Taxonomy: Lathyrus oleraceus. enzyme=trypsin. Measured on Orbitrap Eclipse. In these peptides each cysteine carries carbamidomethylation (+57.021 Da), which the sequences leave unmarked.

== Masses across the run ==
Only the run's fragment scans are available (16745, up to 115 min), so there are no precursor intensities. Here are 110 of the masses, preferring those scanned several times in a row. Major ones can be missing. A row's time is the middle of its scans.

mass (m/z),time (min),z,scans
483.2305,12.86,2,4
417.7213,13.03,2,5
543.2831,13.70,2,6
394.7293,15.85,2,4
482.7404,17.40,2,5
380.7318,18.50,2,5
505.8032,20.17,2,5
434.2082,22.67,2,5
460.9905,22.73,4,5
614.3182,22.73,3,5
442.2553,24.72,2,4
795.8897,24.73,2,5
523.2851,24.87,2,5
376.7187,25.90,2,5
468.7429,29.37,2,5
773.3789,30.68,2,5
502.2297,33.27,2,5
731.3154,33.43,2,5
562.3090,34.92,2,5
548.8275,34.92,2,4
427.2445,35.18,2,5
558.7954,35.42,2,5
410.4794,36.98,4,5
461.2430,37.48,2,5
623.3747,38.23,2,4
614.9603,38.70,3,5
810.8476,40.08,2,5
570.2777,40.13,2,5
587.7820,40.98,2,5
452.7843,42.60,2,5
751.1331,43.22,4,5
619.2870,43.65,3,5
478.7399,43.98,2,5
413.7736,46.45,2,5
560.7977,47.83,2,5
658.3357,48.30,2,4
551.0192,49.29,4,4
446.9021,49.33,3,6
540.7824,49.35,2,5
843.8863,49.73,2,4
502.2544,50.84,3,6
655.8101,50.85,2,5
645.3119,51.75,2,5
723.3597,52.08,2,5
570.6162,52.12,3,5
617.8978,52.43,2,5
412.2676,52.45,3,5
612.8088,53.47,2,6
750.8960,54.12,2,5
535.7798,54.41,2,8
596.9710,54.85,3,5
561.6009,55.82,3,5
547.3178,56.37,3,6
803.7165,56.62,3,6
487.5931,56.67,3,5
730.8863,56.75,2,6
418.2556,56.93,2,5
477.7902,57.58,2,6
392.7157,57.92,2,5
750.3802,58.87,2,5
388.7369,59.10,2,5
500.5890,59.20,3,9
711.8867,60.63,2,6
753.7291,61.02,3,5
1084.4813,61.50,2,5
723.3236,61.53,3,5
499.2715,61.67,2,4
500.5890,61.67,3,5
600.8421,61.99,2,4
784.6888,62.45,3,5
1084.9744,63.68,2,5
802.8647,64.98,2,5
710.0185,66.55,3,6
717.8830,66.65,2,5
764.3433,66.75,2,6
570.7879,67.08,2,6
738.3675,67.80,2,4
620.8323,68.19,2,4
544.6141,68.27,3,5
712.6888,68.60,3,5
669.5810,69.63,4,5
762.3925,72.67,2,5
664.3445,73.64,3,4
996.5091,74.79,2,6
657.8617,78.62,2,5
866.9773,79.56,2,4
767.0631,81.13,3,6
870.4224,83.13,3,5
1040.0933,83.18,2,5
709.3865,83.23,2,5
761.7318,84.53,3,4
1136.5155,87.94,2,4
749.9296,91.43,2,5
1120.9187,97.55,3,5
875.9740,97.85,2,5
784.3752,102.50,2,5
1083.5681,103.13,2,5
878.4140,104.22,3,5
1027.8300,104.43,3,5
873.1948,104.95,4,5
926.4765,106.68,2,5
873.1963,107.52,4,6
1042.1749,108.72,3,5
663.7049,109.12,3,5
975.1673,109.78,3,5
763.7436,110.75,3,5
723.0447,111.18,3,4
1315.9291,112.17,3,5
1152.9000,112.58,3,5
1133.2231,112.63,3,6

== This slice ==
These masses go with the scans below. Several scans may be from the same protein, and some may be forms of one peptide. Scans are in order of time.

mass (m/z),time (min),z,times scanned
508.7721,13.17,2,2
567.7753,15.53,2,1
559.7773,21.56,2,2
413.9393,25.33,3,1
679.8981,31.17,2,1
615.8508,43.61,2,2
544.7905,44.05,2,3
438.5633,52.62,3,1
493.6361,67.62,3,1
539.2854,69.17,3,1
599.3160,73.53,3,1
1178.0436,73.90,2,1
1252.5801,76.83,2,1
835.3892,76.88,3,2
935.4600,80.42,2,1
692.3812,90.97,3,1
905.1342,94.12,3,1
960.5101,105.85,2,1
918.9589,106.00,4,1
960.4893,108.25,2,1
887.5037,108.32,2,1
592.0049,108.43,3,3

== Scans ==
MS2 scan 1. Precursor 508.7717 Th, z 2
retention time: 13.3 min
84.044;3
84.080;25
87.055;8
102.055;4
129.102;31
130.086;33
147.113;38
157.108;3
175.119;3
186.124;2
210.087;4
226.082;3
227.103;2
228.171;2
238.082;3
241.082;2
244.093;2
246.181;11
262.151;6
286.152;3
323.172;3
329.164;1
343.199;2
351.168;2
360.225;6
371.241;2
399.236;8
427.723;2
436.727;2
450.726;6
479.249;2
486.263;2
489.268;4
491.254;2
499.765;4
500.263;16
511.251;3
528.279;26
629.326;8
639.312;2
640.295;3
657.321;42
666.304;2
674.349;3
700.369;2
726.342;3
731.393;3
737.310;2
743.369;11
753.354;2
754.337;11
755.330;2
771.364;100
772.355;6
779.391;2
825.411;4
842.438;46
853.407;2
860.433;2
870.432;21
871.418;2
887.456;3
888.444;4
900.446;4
What it could be:
1) RELEENVK, 99%
Protein: Uncharacterized protein (KIW84_070139, A0A9D4ZU21)
Fragment annotation: imm(E-18) 84.044, imm(K-17) 84.080, imm(N) 87.055, imm(E) 102.055, y1-18 129.102, y1-17 130.086, y1 147.113, int EN-18 226.082, y2-18 228.171, int EN 244.093, y2 246.181, b2 286.152, b5^2 329.164, y3-17 343.199, y3 360.225, a3 371.241, b3 399.236, y4 489.268, prec-18^2 499.765, prec-17^2 500.263, b4-17 511.251, b4 528.279, a5 629.326, b5-18 639.312, b5-17 640.295, b5 657.321, y6 731.393, a6 743.369, b6-18 753.354, b6-17 754.337, b6 771.364, a7 842.438, b7-17 853.407, y7 860.433, b7 870.432

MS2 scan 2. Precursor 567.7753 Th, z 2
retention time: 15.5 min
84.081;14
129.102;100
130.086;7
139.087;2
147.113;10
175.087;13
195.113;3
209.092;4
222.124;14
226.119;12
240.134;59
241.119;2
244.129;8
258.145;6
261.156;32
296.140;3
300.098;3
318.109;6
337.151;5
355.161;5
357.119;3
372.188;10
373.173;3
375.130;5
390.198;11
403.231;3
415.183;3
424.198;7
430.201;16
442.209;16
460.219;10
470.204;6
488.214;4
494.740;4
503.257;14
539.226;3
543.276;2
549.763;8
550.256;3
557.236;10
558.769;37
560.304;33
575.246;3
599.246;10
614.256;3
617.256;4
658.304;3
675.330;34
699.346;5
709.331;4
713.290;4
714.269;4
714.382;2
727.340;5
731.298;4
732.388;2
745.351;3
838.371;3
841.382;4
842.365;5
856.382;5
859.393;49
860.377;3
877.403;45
What it could be:
1) EKW[Oxidation]DGLENK, 90%
Protein: Cyanobacterial aminoacyl-tRNA synthetase CAAD domain-containing protein (KIW84_030197, A0A9D4XMP0)
Fragment annotation: imm(K-17) 84.081, y1-18 129.102, y1-17 130.086, y1 147.113, b2-18 240.134, b2-17 241.119, y2-17 244.129, b2 258.145, y2 261.156, int W[Oxidation]D 318.109, y3-18 372.188, int W[Oxidation]DG 375.130, y3 390.198, int DGLE 415.183, y7-18^2 430.201, b3-18 442.209, b3 460.219, int W[Oxidation]DGL 488.214, y8-17^2 494.740, y8^2 503.257, y5-17 543.276, b4-18 557.236, prec-18^2 558.769, y5 560.304, b4 575.246, b5-18 614.256, y6-17 658.304, y6 675.330, b6-18 727.340, b6 745.351, b7-18 856.382, y7-18 859.393, y7-17 860.377, y7 877.403

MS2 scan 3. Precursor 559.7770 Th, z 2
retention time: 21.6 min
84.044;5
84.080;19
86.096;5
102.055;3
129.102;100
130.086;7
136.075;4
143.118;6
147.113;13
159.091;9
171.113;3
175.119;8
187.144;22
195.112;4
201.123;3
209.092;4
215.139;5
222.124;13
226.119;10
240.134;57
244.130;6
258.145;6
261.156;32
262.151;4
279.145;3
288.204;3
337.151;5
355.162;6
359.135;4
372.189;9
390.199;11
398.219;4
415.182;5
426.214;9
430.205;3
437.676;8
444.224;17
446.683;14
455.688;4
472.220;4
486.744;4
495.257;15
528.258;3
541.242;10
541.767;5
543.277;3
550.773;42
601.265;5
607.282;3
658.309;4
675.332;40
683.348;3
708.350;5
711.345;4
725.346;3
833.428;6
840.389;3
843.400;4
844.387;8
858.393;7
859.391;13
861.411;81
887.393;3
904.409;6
Compared with scan 2, this peptide measures about 16.00 Da lighter. Recurring here: that scan's b2, y1, y2, y3 and y6. Shifted by that mass, divided by the ion's charge: that scan's b3 to 444.224, y7 to 861.411, y8^2 to 495.257.
What it could be:
1) EKWDGLENK, 99%
Protein: Cyanobacterial aminoacyl-tRNA synthetase CAAD domain-containing protein (KIW84_030197, A0A9D4XMP0)
Fragment annotation: imm(E-18) 84.044, imm(K-17) 84.080, imm(L/I) 86.096, a1 102.055, y1-18 129.102, y1-17 130.086, int GL-28 143.118, y1 147.113, imm(W) 159.091, int GL 171.113, b2-18 240.134, y2-17 244.130, b2 258.145, y2 261.156, int WDG 359.135, y3-18 372.189, y3 390.199, int DGLE 415.182, b3-18 426.214, b3 444.224, int WDGL 472.220, y8-17^2 486.744, y8^2 495.257, b4-18 541.242, y5-17 543.277, prec-18^2 550.773, y6-17 658.309, y6 675.332, b6-18 711.345, b7-18 840.389, y7-18 843.400, y7-17 844.387, b7 858.393, y7 861.411

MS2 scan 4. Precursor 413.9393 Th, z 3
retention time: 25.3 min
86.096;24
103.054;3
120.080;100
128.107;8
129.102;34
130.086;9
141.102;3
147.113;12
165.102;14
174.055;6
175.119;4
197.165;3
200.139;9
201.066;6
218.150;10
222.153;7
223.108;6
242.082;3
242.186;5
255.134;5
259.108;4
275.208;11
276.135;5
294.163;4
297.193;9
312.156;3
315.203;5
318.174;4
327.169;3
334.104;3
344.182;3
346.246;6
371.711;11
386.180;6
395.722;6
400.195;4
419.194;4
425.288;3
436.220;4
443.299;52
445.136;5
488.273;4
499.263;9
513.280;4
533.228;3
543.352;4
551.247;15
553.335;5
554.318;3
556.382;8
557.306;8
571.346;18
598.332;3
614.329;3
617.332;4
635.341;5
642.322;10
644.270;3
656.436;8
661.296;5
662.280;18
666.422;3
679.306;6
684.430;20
What it could be:
1) KIVTEILPAKK, 99%
Protein: peptide-methionine (S)-S-oxide reductase (KIW84_020300, A0A9D4Y6R3)
Fragment annotation: imm(L/I) 86.096, y1-18 129.102, y1-17 130.086, y1 147.113, y4^2 222.153, b2 242.186, y2 275.208, int PAK 297.193, int TEI 344.182, y3 346.246, y4-18 425.288, y4 443.299, a5 543.352, b5-18 553.335, b5-17 554.318, y5 556.382, b5 571.346, a6 656.436, b6-18 666.422, b6 684.430

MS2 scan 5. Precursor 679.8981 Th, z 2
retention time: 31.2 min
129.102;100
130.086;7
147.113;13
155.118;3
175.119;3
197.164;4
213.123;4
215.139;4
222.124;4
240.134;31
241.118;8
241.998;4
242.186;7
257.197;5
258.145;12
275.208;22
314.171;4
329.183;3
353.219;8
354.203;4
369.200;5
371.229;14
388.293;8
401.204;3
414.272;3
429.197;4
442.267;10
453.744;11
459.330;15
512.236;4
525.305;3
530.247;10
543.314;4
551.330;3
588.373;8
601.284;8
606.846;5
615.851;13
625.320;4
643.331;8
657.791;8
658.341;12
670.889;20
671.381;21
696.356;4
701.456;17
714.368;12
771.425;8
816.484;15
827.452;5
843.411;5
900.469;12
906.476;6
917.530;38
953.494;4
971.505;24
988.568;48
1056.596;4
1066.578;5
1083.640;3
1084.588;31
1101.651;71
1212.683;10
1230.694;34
What it could be:
1) KELATDIEALKK, 99%
Protein: Cyanobacterial aminoacyl-tRNA synthetase CAAD domain-containing protein (KIW84_030197, A0A9D4XMP0)
Fragment annotation: y1-18 129.102, y1-17 130.086, y1 147.113, b2-18 240.134, b2-17 241.118, int LK 242.186, y2-18 257.197, b2 258.145, y2 275.208, int ELA 314.171, b3-18 353.219, b3-17 354.203, b3 371.229, y3 388.293, int LATD 401.204, a4 414.272, int DIEA 429.197, b4 442.267, y4 459.330, b5-18 525.305, b5 543.314, y10^2 551.330, y5 588.373, b11^2 606.846, y11^2 615.851, b6 658.341, prec-18^2 670.889, prec-17^2 671.381, y6 701.456, b7 771.425, y7 816.484, b8 900.469, y8 917.530, b9-18 953.494, b9 971.505, y9 988.568, a10 1056.596, b10-18 1066.578, y10-18 1083.640, b10 1084.588, y10 1101.651, b11 1212.683, y11 1230.694

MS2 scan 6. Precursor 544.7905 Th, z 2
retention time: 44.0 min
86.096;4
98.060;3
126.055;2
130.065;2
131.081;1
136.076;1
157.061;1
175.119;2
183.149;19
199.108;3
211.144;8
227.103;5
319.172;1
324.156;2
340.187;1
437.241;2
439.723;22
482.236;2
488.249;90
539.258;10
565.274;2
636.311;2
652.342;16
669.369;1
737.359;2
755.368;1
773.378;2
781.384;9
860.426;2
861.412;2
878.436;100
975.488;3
What it could be:
1) LPPELGYGSR, 99%
Protein: peptidylprolyl isomerase (KIW84_072207, A0A9D4VMD4)
Fragment annotation: imm(L/I) 86.096, imm(Y) 136.076, y1 175.119, a2 183.149, int PE-28 199.108, b2 211.144, int PE 227.103, y3 319.172, int PPE 324.156, int PEL 340.187, b4 437.241, y8^2 439.723, y4 482.236, y9^2 488.249, y5 539.258, y6 652.342, y7 781.384, y8-18 860.426, y8-17 861.412, y8 878.436, y9 975.488

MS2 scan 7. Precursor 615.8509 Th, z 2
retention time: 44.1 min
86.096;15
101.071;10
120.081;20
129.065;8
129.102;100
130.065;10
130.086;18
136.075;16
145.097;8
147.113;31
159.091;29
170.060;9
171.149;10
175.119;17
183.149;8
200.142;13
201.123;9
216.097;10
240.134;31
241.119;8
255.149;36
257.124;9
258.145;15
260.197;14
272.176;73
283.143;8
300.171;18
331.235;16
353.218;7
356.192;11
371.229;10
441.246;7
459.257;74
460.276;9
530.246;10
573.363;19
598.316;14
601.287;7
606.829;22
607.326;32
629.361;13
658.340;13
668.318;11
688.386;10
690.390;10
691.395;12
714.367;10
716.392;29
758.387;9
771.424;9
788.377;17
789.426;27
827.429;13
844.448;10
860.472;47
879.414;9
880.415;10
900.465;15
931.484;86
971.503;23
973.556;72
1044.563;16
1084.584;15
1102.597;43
Relative to scan 5, the neutral mass is about 128.09 Da lighter. Shared peaks include scan 5's b2, b3, b6, b7, b8, b9, b10 and y1. Shifted by that mass: that scan's y3 to 260.197 (y2 here), y4 to 331.235 (y3 here), y5 to 460.276 (y4 here), y6 to 573.363 (y5 here), y7 to 688.386 (y6 here).
What it could be:
1) KELATDIEALK, 99%
Protein: Cyanobacterial aminoacyl-tRNA synthetase CAAD domain-containing protein (KIW84_030197, A0A9D4XMP0)
Fragment annotation: imm(L/I) 86.096, y1-18 129.102, y1-17 130.086, y1 147.113, b2-18 240.134, b2-17 241.119, b2 258.145, y2 260.197, y3 331.235, b3-18 353.218, b3 371.229, y4 460.276, y5 573.363, b6 658.340, y6 688.386, b7 771.424, y8 860.472, b8 900.465, b9 971.503, y9 973.556, b10 1084.584, y10 1102.597

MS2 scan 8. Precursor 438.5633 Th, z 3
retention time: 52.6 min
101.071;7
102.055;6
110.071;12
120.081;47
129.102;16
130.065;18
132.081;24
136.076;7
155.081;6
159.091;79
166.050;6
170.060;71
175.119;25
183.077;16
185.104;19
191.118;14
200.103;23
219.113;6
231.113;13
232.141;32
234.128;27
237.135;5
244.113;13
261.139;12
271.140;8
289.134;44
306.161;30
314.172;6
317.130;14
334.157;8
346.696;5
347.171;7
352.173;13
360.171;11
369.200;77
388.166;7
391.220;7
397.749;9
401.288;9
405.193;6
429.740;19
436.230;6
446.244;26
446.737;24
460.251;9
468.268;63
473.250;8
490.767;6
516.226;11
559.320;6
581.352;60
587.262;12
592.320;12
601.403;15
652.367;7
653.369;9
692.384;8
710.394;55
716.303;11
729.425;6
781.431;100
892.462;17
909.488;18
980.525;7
What it could be:
1) WFAQAELVHGR, 99%
Protein: Chlorophyll a-b binding protein, chloroplastic (KIW84_013739, A0A9D5BL80)
Fragment annotation: imm(Q) 101.071, imm(E) 102.055, imm(H) 110.071, imm(F) 120.081, imm(W) 159.091, y1 175.119, y3^2 185.104, int FA-28 191.118, int AQ 200.103, int FA 219.113, y2 232.141, int VH 237.135, int AQA 271.140, a2 306.161, int AEL 314.172, b2 334.157, y6-18^2 346.696, int FAQ 347.171, y3-17 352.173, y3 369.200, y7^2 391.220, b3 405.193, y8-18^2 446.244, y8-17^2 446.737, y4 468.268, y9^2 490.767, b4-17 516.226, y5 581.352, b5-17 587.262, y6-18 692.384, y6 710.394, b6-17 716.303, y7 781.431, y8-17 892.462, y8 909.488, y9 980.525

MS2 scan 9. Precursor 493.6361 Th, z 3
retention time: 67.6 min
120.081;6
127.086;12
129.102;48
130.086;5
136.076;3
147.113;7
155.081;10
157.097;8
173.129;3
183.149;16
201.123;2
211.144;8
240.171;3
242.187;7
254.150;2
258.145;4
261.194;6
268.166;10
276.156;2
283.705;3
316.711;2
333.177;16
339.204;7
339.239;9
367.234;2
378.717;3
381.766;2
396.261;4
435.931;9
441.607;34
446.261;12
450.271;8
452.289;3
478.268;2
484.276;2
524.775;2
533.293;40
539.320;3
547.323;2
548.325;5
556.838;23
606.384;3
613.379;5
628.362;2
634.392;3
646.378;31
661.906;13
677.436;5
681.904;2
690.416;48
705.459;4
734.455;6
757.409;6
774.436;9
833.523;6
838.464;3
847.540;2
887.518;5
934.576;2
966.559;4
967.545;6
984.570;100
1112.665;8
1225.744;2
What it could be:
1) VGPLKPLQISLGEK, 99%
Protein: Uncharacterized protein (KIW84_070139, A0A9D4ZU21)
Fragment annotation: int GP-28 127.086, a2 129.102, y1-17 130.086, y1 147.113, int GP 155.081, b2 157.097, int IS-28 173.129, int PL-28 183.149, int IS 201.123, int PL 211.144, int LK 242.187, b3 254.150, y2-18 258.145, int GPL 268.166, y2 276.156, y3 333.177, int PLQ 339.204, a4 339.239, b4 367.234, y7-18^2 378.717, int GPLK 396.261, y12^3 441.607, y4 446.261, int PLQI 452.289, y9-17^2 484.276, y5 533.293, int PLQIS 539.320, y10-17^2 548.325, y10^2 556.838, y11^2 613.379, y6-18 628.362, y6 646.378, y12^2 661.906, int PLKPLQ 677.436, y13-17^2 681.904, y13^2 690.416, b7 705.459, y7-17 757.409, y7 774.436, b8 833.523, y8 887.518, y9-18 966.559, y9-17 967.545, y9 984.570, y10 1112.665, y11 1225.744

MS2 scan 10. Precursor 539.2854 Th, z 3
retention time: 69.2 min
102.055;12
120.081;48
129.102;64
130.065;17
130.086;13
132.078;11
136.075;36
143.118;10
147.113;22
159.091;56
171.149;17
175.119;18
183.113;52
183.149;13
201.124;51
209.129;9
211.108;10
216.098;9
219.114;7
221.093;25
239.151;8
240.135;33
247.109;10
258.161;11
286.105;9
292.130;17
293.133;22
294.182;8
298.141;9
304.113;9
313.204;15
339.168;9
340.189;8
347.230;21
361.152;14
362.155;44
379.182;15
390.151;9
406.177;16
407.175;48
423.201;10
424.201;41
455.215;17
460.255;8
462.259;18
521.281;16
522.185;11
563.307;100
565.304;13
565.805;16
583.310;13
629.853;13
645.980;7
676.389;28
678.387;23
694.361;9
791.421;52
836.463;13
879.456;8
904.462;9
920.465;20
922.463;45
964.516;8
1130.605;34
What it could be: none found

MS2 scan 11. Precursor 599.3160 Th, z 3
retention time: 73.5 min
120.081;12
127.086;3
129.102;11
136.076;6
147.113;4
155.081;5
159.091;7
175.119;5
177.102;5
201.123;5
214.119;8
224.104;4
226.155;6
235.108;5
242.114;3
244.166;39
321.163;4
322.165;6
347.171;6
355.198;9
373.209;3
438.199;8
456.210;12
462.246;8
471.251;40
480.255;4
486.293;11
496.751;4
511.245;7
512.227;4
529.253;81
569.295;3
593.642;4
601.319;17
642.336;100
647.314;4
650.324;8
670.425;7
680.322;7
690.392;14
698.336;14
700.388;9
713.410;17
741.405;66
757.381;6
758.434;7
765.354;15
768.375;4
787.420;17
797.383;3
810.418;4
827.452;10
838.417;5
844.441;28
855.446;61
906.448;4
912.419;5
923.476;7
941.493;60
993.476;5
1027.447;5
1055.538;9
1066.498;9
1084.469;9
What it could be:
1) RWADIVNPGSVDIEPK, 99%
Protein: Chlorophyll a-b binding protein, chloroplastic (KIW84_013739, A0A9D5BL80)
Fragment annotation: int PG-28 127.086, y1-18 129.102, y1 147.113, int PG 155.081, imm(W) 159.091, int VN 214.119, int PGS-18 224.104, y2-18 226.155, int PGS 242.114, y2 244.166, y3-18 355.198, y3 373.209, int PGSVD 456.210, y9-18^2 462.246, y9^2 471.251, y4 486.293, b9-17^2 496.751, b4-18 511.245, b4-17 512.227, b4 529.253, y11-17^2 569.295, prec-17^3 593.642, y5 601.319, b5 642.336, b12-17^2 647.314, y6 700.388, a6 713.410, b6 741.405, b14-17^2 768.375, y7 787.420, a7 827.452, b7-17 838.417, y8 844.441, b7 855.446, y9-18 923.476, y9 941.493, y10 1055.538

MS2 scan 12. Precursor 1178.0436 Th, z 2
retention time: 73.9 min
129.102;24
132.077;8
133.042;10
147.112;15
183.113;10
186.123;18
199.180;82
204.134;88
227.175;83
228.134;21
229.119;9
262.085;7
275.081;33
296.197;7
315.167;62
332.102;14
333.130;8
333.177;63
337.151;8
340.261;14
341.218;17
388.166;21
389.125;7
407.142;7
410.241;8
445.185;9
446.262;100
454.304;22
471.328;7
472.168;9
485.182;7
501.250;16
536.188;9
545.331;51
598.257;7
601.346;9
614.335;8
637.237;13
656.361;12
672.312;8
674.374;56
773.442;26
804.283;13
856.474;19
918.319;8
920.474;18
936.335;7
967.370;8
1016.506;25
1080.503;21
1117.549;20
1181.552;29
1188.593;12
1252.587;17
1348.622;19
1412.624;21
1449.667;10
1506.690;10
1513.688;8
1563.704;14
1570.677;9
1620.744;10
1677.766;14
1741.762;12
What it could be:
1) ILLNCGGGGTCATCM[Oxidation]VEVLEGK, 99%
Protein: Photosynthetic NDH subunit of subcomplex B 3 (KIW84_058175, A0A9D4X5N7)
Fragment annotation: y1-18 129.102, imm(C(cam)) 133.042, y1 147.112, y2-18 186.123, a2 199.180, y2 204.134, b2 227.175, int LN 228.134, int VE 229.119, int TC 262.085, int NC 275.081, y3-18 315.167, int NCG 332.102, y3 333.177, b3 340.261, int LLN 341.218, int LNC 388.166, int NCGG 389.125, int CM[Oxidation]V 407.142, int LNCG 445.185, y4 446.262, b4 454.304, int LLNC 501.250, int CM[Oxidation]VE 536.188, y5 545.331, b5 614.335, y6-18 656.361, y6 674.374, y7 773.442, y8-64 856.474, y8 920.474, y9-64 1016.506, y9 1080.503, y10 1181.552, y11-64 1188.593, y11 1252.587, y12-64 1348.622, y12 1412.624, y13-64 1449.667, y14-64 1506.690, y13 1513.688, y14 1570.677, y16-64 1620.744, y17-64 1677.766, y17 1741.762

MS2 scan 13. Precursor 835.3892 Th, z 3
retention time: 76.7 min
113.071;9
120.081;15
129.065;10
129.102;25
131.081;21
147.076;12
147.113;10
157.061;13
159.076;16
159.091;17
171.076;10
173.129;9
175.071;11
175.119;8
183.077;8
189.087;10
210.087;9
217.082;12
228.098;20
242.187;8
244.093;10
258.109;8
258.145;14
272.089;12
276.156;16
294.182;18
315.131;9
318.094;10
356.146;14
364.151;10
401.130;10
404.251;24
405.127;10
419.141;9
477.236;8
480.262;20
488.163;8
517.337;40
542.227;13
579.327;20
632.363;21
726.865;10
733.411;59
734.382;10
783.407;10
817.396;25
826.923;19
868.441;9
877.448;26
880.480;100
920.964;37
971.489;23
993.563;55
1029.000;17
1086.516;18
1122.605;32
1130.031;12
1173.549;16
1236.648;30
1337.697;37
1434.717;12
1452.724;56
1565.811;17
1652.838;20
What it could be:
1) ASSSDDTSTSLDTNELFTDLKEK, 99%
Protein: Cyanobacterial aminoacyl-tRNA synthetase CAAD domain-containing protein (KIW84_030197, A0A9D4XMP0)
Fragment annotation: imm(F) 120.081, y1-18 129.102, a2 131.081, int SS-28 147.076, y1 147.113, int SS-18 157.061, b2 159.076, int TS-18 171.076, int SS 175.071, int TS 189.087, int DT 217.082, b3-18 228.098, int LK 242.187, int NE 244.093, y2-18 258.145, y2 276.156, b4-18 315.131, int SDD 318.094, int FTD 364.151, y3 404.251, int SSDD 405.127, int SDDT 419.141, int LFTD 477.236, y4 517.337, y5 632.363, y12^2 726.865, y6 733.411, y13^2 783.407, y14^2 826.923, y15-18^2 868.441, y15^2 877.448, y7 880.480, y16^2 920.964, y17^2 971.489, y8 993.563, y18^2 1029.000, y19^2 1086.516, y9 1122.605, y20^2 1130.031, y21^2 1173.549, y10 1236.648, y11 1337.697, y12-18 1434.717, y12 1452.724, y13 1565.811, y14 1652.838

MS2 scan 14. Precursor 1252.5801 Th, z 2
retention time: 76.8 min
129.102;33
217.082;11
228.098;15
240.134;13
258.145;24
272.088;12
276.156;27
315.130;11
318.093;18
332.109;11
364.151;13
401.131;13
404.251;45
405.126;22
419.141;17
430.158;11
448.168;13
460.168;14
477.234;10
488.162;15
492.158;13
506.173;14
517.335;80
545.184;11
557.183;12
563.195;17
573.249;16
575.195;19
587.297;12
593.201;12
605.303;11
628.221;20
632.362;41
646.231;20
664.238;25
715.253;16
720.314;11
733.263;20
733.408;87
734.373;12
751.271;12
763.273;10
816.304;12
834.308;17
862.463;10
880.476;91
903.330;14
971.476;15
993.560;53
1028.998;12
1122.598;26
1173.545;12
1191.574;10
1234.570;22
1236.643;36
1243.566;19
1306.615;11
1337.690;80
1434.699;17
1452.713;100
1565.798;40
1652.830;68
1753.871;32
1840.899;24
The same neutral mass as scan 13, in a different charge state and at about the same time. Shared peaks include scan 13's y10, y11, y12, y13, y14, y17^2, y18^2 and y21^2.
What it could be:
1) ASSSDDTSTSLDTNELFTDLKEK, 99%
Protein: Cyanobacterial aminoacyl-tRNA synthetase CAAD domain-containing protein (KIW84_030197, A0A9D4XMP0)
Fragment annotation: y1-18 129.102, int DT 217.082, b3-18 228.098, y2-18 258.145, y2 276.156, b4-18 315.130, int SDD 318.093, int DDT 332.109, int FTD 364.151, y3 404.251, int SSDD 405.126, int SDDT 419.141, b5-18 430.158, b5 448.168, int DTNE 460.168, int LFTD 477.234, y4 517.335, b6-18 545.184, b6 563.195, y5 632.362, b7-18 646.231, b7 664.238, b8-18 733.263, y6 733.408, b8 751.271, b9-18 834.308, y7-18 862.463, y7 880.476, y17^2 971.476, y8 993.560, y18^2 1028.998, y9 1122.598, y21^2 1173.545, y10 1236.643, prec-18^2 1243.566, y11 1337.690, y12-18 1434.699, y12 1452.713, y13 1565.798, y14 1652.830, y15 1753.871, y16 1840.899

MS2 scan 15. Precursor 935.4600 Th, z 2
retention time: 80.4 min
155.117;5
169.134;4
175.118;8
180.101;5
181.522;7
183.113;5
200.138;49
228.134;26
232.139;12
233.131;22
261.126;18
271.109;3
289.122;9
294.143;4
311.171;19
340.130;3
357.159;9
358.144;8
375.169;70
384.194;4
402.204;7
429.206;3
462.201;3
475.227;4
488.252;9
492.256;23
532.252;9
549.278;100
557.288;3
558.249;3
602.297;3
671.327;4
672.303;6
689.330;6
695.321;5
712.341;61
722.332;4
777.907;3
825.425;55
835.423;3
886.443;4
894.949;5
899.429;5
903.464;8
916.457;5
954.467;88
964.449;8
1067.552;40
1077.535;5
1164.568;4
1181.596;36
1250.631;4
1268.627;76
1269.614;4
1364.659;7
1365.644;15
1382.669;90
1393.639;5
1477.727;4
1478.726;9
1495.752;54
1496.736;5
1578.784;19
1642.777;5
What it could be:
1) NIM[Oxidation]LNSNIELYGPYGR, 99%
Protein: Photosynthetic NDH subunit of subcomplex B 3 (KIW84_058175, A0A9D4X5N7)
Fragment annotation: y1 175.118, a2 200.138, b2 228.134, y2 232.139, int IM[Oxidation]-28 233.131, int IM[Oxidation] 261.126, b3-64 311.171, b3-18 357.159, b3-17 358.144, b3 375.169, int LNSN 429.206, int M[Oxidation]LNS 462.201, y4-17 475.227, b4 488.252, y4 492.256, y5-17 532.252, y5 549.278, b5 602.297, b6-17 672.303, b6 689.330, y6-17 695.321, y6 712.341, y7 825.425, b8-17 899.429, prec-64^2 903.464, b8 916.457, y8 954.467, y9 1067.552, y10-17 1164.568, y10 1181.596, y11 1268.627, y12-18 1364.659, y12-17 1365.644, y12 1382.669, y13-17 1478.726, y13 1495.752, y14-64 1578.784, y14 1642.777

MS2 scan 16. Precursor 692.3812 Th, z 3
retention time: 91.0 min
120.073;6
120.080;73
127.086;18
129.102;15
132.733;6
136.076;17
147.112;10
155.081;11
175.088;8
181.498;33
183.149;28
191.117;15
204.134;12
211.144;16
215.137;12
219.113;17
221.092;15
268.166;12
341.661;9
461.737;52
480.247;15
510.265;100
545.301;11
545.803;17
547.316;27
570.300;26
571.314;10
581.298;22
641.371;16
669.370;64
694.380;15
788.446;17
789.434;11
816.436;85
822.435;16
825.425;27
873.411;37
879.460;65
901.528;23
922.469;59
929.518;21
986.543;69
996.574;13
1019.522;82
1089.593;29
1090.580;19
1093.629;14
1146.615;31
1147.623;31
What it could be:
1) RIENGVFLGPIGQLTFEGK, 99%
Protein: Uncharacterized protein (KIW84_070139, A0A9D4ZU21)
Fragment annotation: imm(F) 120.080, b2-17^2 127.086, y1-18 129.102, y1 147.112, int GP 155.081, int PI-28 183.149, b3-18^2 191.117, y2 204.134, int PI 211.144, int LT 215.137, int LGP 268.166, y4 480.247, y10^2 545.301, b5 570.300, y5 581.298, a6 641.371, b6 669.370, y6 694.380, a7 788.446, b7 816.436, y7 822.435, y8 879.460, a8 901.528, b8 929.518, b9 986.543, y10 1089.593, y11 1146.615, y11 iso1 1147.623

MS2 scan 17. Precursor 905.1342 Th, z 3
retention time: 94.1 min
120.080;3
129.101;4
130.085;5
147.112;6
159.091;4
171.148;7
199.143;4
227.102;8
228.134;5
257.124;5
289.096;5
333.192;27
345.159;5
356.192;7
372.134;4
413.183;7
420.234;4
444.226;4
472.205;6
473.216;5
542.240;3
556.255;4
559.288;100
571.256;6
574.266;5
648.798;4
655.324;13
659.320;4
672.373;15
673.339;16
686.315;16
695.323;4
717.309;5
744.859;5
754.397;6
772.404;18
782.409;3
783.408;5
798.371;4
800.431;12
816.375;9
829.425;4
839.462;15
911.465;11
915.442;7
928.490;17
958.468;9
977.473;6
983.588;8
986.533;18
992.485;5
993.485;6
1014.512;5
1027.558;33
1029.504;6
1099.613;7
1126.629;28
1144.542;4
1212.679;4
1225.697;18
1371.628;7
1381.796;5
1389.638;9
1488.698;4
What it could be:
1) LACQTVVGEADSTGVVVVQQLPEWK, 99%
Protein: Photosynthetic NDH subunit of subcomplex B 3 (KIW84_058175, A0A9D4X5N7)
Fragment annotation: y1-18 129.101, y1-17 130.085, y1 147.112, imm(W) 159.091, int VV-28 171.148, int VV 199.143, int PE 227.102, int VQ 228.134, int QQ 257.124, int CQ 289.096, y2 333.192, b3 345.159, int VQQ 356.192, int PEW 413.183, y3-18 444.226, b4 473.216, b5-18 556.255, y4 559.288, b5 574.266, b6-18 655.324, y5 672.373, b6 673.339, b7-18 754.397, b7 772.404, y6-17 783.408, y6 800.431, b8 829.425, y7-17 911.465, y7 928.490, b9 958.468, y8 1027.558, b10 1029.504, y9 1126.629, b11 1144.542, y10 1225.697, b14-18 1371.628, y12 1381.796, b14 1389.638, b15 1488.698

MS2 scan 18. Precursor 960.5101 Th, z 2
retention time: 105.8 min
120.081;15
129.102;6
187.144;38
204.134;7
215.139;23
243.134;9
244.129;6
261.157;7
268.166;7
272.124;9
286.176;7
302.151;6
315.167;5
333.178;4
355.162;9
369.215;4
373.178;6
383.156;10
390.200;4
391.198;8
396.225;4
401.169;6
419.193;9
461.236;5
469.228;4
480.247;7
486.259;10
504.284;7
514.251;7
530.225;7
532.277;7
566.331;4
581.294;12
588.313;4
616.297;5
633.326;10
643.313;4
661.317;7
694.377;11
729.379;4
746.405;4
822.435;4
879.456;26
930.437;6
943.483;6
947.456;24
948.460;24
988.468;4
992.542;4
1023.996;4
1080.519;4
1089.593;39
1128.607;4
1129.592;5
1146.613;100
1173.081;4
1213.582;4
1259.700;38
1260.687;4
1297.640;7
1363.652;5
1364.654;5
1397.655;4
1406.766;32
Against scan 16, this peptide measures about 155.12 Da lighter. Shared peaks include that scan's y2, y4, y5, y6, y7, y8, y10 and y11. Moved by the same mass: that scan's b6 to 514.251 (b5 here), b7 to 661.317 (b6 here).
What it could be:
1) IEN[Deamidated]GVFLGPIGQLTFEGK, 95%
Protein: Uncharacterized protein (KIW84_070139, A0A9D4ZU21)
Fragment annotation: imm(F) 120.081, y1-18 129.102, y2 204.134, a2 215.139, b2 243.134, int LGP 268.166, int N[Deamidated]GV 272.124, y3-18 315.167, y3 333.178, int PIGQ 396.225, int EN[Deamidated]GV 401.169, int N[Deamidated]GVF 419.193, y4 480.247, a5 486.259, b5 514.251, y5 581.294, a6 633.326, b6-18 643.313, b6 661.317, y6 694.377, y7 822.435, y8 879.456, y9 992.542, y10 1089.593, y11-18 1128.607, y11-17 1129.592, y11 1146.613, y12 1259.700, y13 1406.766

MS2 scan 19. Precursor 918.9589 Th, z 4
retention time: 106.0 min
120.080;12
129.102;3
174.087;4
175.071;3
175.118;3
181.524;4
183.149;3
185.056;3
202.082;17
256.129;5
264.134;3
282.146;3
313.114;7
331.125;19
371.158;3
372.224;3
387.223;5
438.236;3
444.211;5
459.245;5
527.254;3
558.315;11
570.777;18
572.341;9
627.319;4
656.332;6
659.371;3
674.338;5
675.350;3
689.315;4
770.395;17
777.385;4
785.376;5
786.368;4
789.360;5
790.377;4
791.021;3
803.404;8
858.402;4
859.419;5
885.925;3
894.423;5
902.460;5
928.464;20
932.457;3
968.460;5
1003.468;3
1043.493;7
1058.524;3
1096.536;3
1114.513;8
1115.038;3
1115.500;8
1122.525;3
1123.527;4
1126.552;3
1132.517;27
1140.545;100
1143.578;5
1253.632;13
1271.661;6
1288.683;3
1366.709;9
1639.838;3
What it could be:
1) NSEITESNKEPPSVGFAFVSSVLLPDGTPDVHFR, 99%
Protein: Photosynthetic NDH subunit of subcomplex B 3 (KIW84_058175, A0A9D4X5N7)
Fragment annotation: imm(F) 120.080, a2 174.087, int SS 175.071, y1 175.118, b2-17 185.056, b2 202.082, int GTP 256.129, int PPS-18 264.134, int PPS 282.146, b3-18 313.114, b3 331.125, int PDGT 371.158, int SSVL 387.223, int PPSVG 438.236, b4 444.211, y3 459.245, b5-18 527.254, y4 558.315, y10^2 570.777, y11^2 627.319, y12-17^2 675.350, y6 770.395, b15^2 785.376, b17-17^2 885.925, b17^2 894.423, y8 928.464, b9 1003.468, y9 1043.493, b10-18 1114.513, b10-17 1115.500, y10-18 1122.525, y10-17 1123.527, b10 1132.517, y10 1140.545, y11 1253.632, y12 1366.709, y15 1639.838

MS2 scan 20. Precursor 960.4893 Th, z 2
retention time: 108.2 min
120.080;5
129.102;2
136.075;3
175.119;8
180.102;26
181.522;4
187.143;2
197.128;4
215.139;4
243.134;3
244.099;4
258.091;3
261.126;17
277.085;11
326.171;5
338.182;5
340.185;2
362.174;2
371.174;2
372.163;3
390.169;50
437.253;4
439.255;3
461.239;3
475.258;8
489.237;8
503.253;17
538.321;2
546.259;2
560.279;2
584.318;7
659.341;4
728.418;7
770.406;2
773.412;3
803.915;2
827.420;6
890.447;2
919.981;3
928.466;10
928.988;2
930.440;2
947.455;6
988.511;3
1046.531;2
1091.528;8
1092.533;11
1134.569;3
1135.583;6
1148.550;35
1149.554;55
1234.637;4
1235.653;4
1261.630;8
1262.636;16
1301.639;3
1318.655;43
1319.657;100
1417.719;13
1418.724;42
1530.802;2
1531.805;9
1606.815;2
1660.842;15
What it could be:
1) IM[Oxidation]ELVGLGYTGWFVYR, 99%
Protein: Cyanobacterial aminoacyl-tRNA synthetase CAAD domain-containing protein (KIW84_030197, A0A9D4XMP0)
Fragment annotation: imm(F) 120.080, imm(Y) 136.075, y1 175.119, b2-64 197.128, b2 261.126, b3-64 326.171, y2 338.182, a3 362.174, b3-18 372.163, b3 390.169, y3 437.253, b4-64 439.255, a4 475.258, int M[Oxidation]ELV 489.237, b4 503.253, b5-64 538.321, y4 584.318, b6 659.341, y5 770.406, y6 827.420, y7 928.466, y8 1091.528, y9 1148.550, y10 1261.630, y11-17 1301.639, y11 1318.655, y12 1417.719, y13 1530.802

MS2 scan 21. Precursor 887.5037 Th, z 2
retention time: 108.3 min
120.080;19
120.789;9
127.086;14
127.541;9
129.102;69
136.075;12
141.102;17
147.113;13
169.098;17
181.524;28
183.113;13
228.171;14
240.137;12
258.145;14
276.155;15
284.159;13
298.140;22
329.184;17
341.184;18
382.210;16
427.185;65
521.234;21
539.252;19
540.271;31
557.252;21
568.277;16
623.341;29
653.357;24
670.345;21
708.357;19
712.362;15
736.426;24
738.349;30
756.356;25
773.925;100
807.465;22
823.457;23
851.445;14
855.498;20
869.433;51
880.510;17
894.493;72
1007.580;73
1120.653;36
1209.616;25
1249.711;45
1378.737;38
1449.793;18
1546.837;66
What it could be:
1) KVPAEEILSALSFIEK, 99%
Protein: Uncharacterized protein (KIW84_070139, A0A9D4ZU21)
Fragment annotation: imm(F) 120.080, y1-18 129.102, int PA-28 141.102, y1 147.113, int PA 169.098, b2 228.171, y2-18 258.145, y2 276.155, int PAE 298.140, int PAEE 427.185, y5 623.341, y6 736.426, y14^2 773.925, y7 807.465, y15^2 823.457, b8 880.510, y8 894.493, y9 1007.580, y10 1120.653, y11 1249.711, y12 1378.737, y13 1449.793, y14 1546.837

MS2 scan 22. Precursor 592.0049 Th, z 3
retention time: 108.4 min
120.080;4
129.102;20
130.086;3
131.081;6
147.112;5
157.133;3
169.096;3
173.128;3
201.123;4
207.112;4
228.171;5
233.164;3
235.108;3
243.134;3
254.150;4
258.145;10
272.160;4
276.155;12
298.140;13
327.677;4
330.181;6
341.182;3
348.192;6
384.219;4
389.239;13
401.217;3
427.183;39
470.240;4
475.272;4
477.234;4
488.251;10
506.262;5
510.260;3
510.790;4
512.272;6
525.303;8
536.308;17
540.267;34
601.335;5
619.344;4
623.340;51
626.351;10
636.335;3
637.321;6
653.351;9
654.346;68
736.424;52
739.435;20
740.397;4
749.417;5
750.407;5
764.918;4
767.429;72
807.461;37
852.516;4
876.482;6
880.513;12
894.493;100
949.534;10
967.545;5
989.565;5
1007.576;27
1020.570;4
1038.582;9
Same neutral mass as scan 21, in a different charge state and at about the same time. Recurring here: scan 21's b8, y1, y2, y5, y6, y7, y8 and y9.
What it could be:
1) KVPAEEILSALSFIEK, 99%
Protein: Uncharacterized protein (KIW84_070139, A0A9D4ZU21)
Fragment annotation: imm(F) 120.080, y1-18 129.102, y1-17 130.086, y1 147.112, int PA 169.096, int LS-28 173.128, int LS 201.123, int SF-28 207.112, b2 228.171, int SF 235.108, int EI 243.134, b5-18^2 254.150, y2-18 258.145, int LSA 272.160, y2 276.155, int PAE 298.140, b6^2 327.677, int LSF-18 330.181, int LSF 348.192, b7^2 384.219, y3 389.239, int PAEE 427.183, b9-18^2 475.272, int SFIE 477.234, b10-18^2 510.790, b5 525.303, y4 536.308, int PAEEI 540.267, y5 623.340, a6 626.351, b6-18 636.335, b6-17 637.321, int PAEEIL 653.351, b6 654.346, y6 736.424, a7 739.435, b7-18 749.417, b7-17 750.407, y14-18^2 764.918, b7 767.429, y7 807.461, a8 852.516, y8-18 876.482, b8 880.513, y8 894.493, b9-18 949.534, b9 967.545, y9-18 989.565, y9 1007.576, b10-18 1020.570, b10 1038.582

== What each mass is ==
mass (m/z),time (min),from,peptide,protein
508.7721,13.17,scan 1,RELEENVK,Uncharacterized protein (A0A9D4ZU21)
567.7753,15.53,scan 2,EKW[Oxidation]DGLENK,Cyanobacterial aminoacyl-tRNA synthetase CAAD domain-containing protein (A0A9D4XMP0)
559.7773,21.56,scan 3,EKWDGLENK,Cyanobacterial aminoacyl-tRNA synthetase CAAD domain-containing protein (A0A9D4XMP0)
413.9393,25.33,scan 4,KIVTEILPAKK,peptide-methionine (S)-S-oxide reductase (A0A9D4Y6R3)
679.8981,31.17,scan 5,KELATDIEALKK,Cyanobacterial aminoacyl-tRNA synthetase CAAD domain-containing protein (A0A9D4XMP0)
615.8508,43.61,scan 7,KELATDIEALK,Cyanobacterial aminoacyl-tRNA synthetase CAAD domain-containing protein (A0A9D4XMP0)
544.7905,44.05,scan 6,LPPELGYGSR,peptidylprolyl isomerase (A0A9D4VMD4)
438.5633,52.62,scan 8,WFAQAELVHGR,"Chlorophyll a-b binding protein, chloroplastic (A0A9D5BL80)"
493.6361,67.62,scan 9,VGPLKPLQISLGEK,Uncharacterized protein (A0A9D4ZU21)
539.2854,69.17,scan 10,unlabelled,-
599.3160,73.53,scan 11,RWADIVNPGSVDIEPK,"Chlorophyll a-b binding protein, chloroplastic (A0A9D5BL80)"
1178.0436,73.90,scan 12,ILLNCGGGGTCATCM[Oxidation]VEVLEGK,Photosynthetic NDH subunit of subcomplex B 3 (A0A9D4X5N7)
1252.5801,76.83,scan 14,ASSSDDTSTSLDTNELFTDLKEK,Cyanobacterial aminoacyl-tRNA synthetase CAAD domain-containing protein (A0A9D4XMP0)
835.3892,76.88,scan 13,ASSSDDTSTSLDTNELFTDLKEK,Cyanobacterial aminoacyl-tRNA synthetase CAAD domain-containing protein (A0A9D4XMP0)
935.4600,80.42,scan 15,NIM[Oxidation]LNSNIELYGPYGR,Photosynthetic NDH subunit of subcomplex B 3 (A0A9D4X5N7)
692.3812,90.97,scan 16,RIENGVFLGPIGQLTFEGK,Uncharacterized protein (A0A9D4ZU21)
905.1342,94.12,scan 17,LACQTVVGEADSTGVVVVQQLPEWK,Photosynthetic NDH subunit of subcomplex B 3 (A0A9D4X5N7)
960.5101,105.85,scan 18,IEN[Deamidated]GVFLGPIGQLTFEGK,Uncharacterized protein (A0A9D4ZU21)
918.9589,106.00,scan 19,NSEITESNKEPPSVGFAFVSSVLLPDGTPDVHFR,Photosynthetic NDH subunit of subcomplex B 3 (A0A9D4X5N7)
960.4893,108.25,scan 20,IM[Oxidation]ELVGLGYTGWFVYR,Cyanobacterial aminoacyl-tRNA synthetase CAAD domain-containing protein (A0A9D4XMP0)
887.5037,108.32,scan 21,KVPAEEILSALSFIEK,Uncharacterized protein (A0A9D4ZU21)
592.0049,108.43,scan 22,KVPAEEILSALSFIEK,Uncharacterized protein (A0A9D4ZU21)

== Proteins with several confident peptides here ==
- Scans 1, 9, 16, 18, 21 and 22: 5 peptides of Uncharacterized protein (KIW84_070139, A0A9D4ZU21). These scans cover residues 77-84, 94-109, 161-179 and 198-211 of its 253 residues.
- Scans 2, 3, 5, 7, 13, 14 and 20: 5 peptides of Cyanobacterial aminoacyl-tRNA synthetase CAAD domain-containing protein (KIW84_030197, A0A9D4XMP0). These scans cover residues 105-134, 167-182 and 191-202 of its 208 residues.
- Scans 8 and 11: 2 peptides of Chlorophyll a-b binding protein, chloroplastic (KIW84_013739, A0A9D5BL80). These scans cover residues 95-105 and 161-176 of its 263 residues.
- Scans 12, 15, 17 and 19: 4 peptides of Photosynthetic NDH subunit of subcomplex B 3 (KIW84_058175, A0A9D4X5N7). These scans cover residues 42-75, 85-122 and 145-169 of its 186 residues.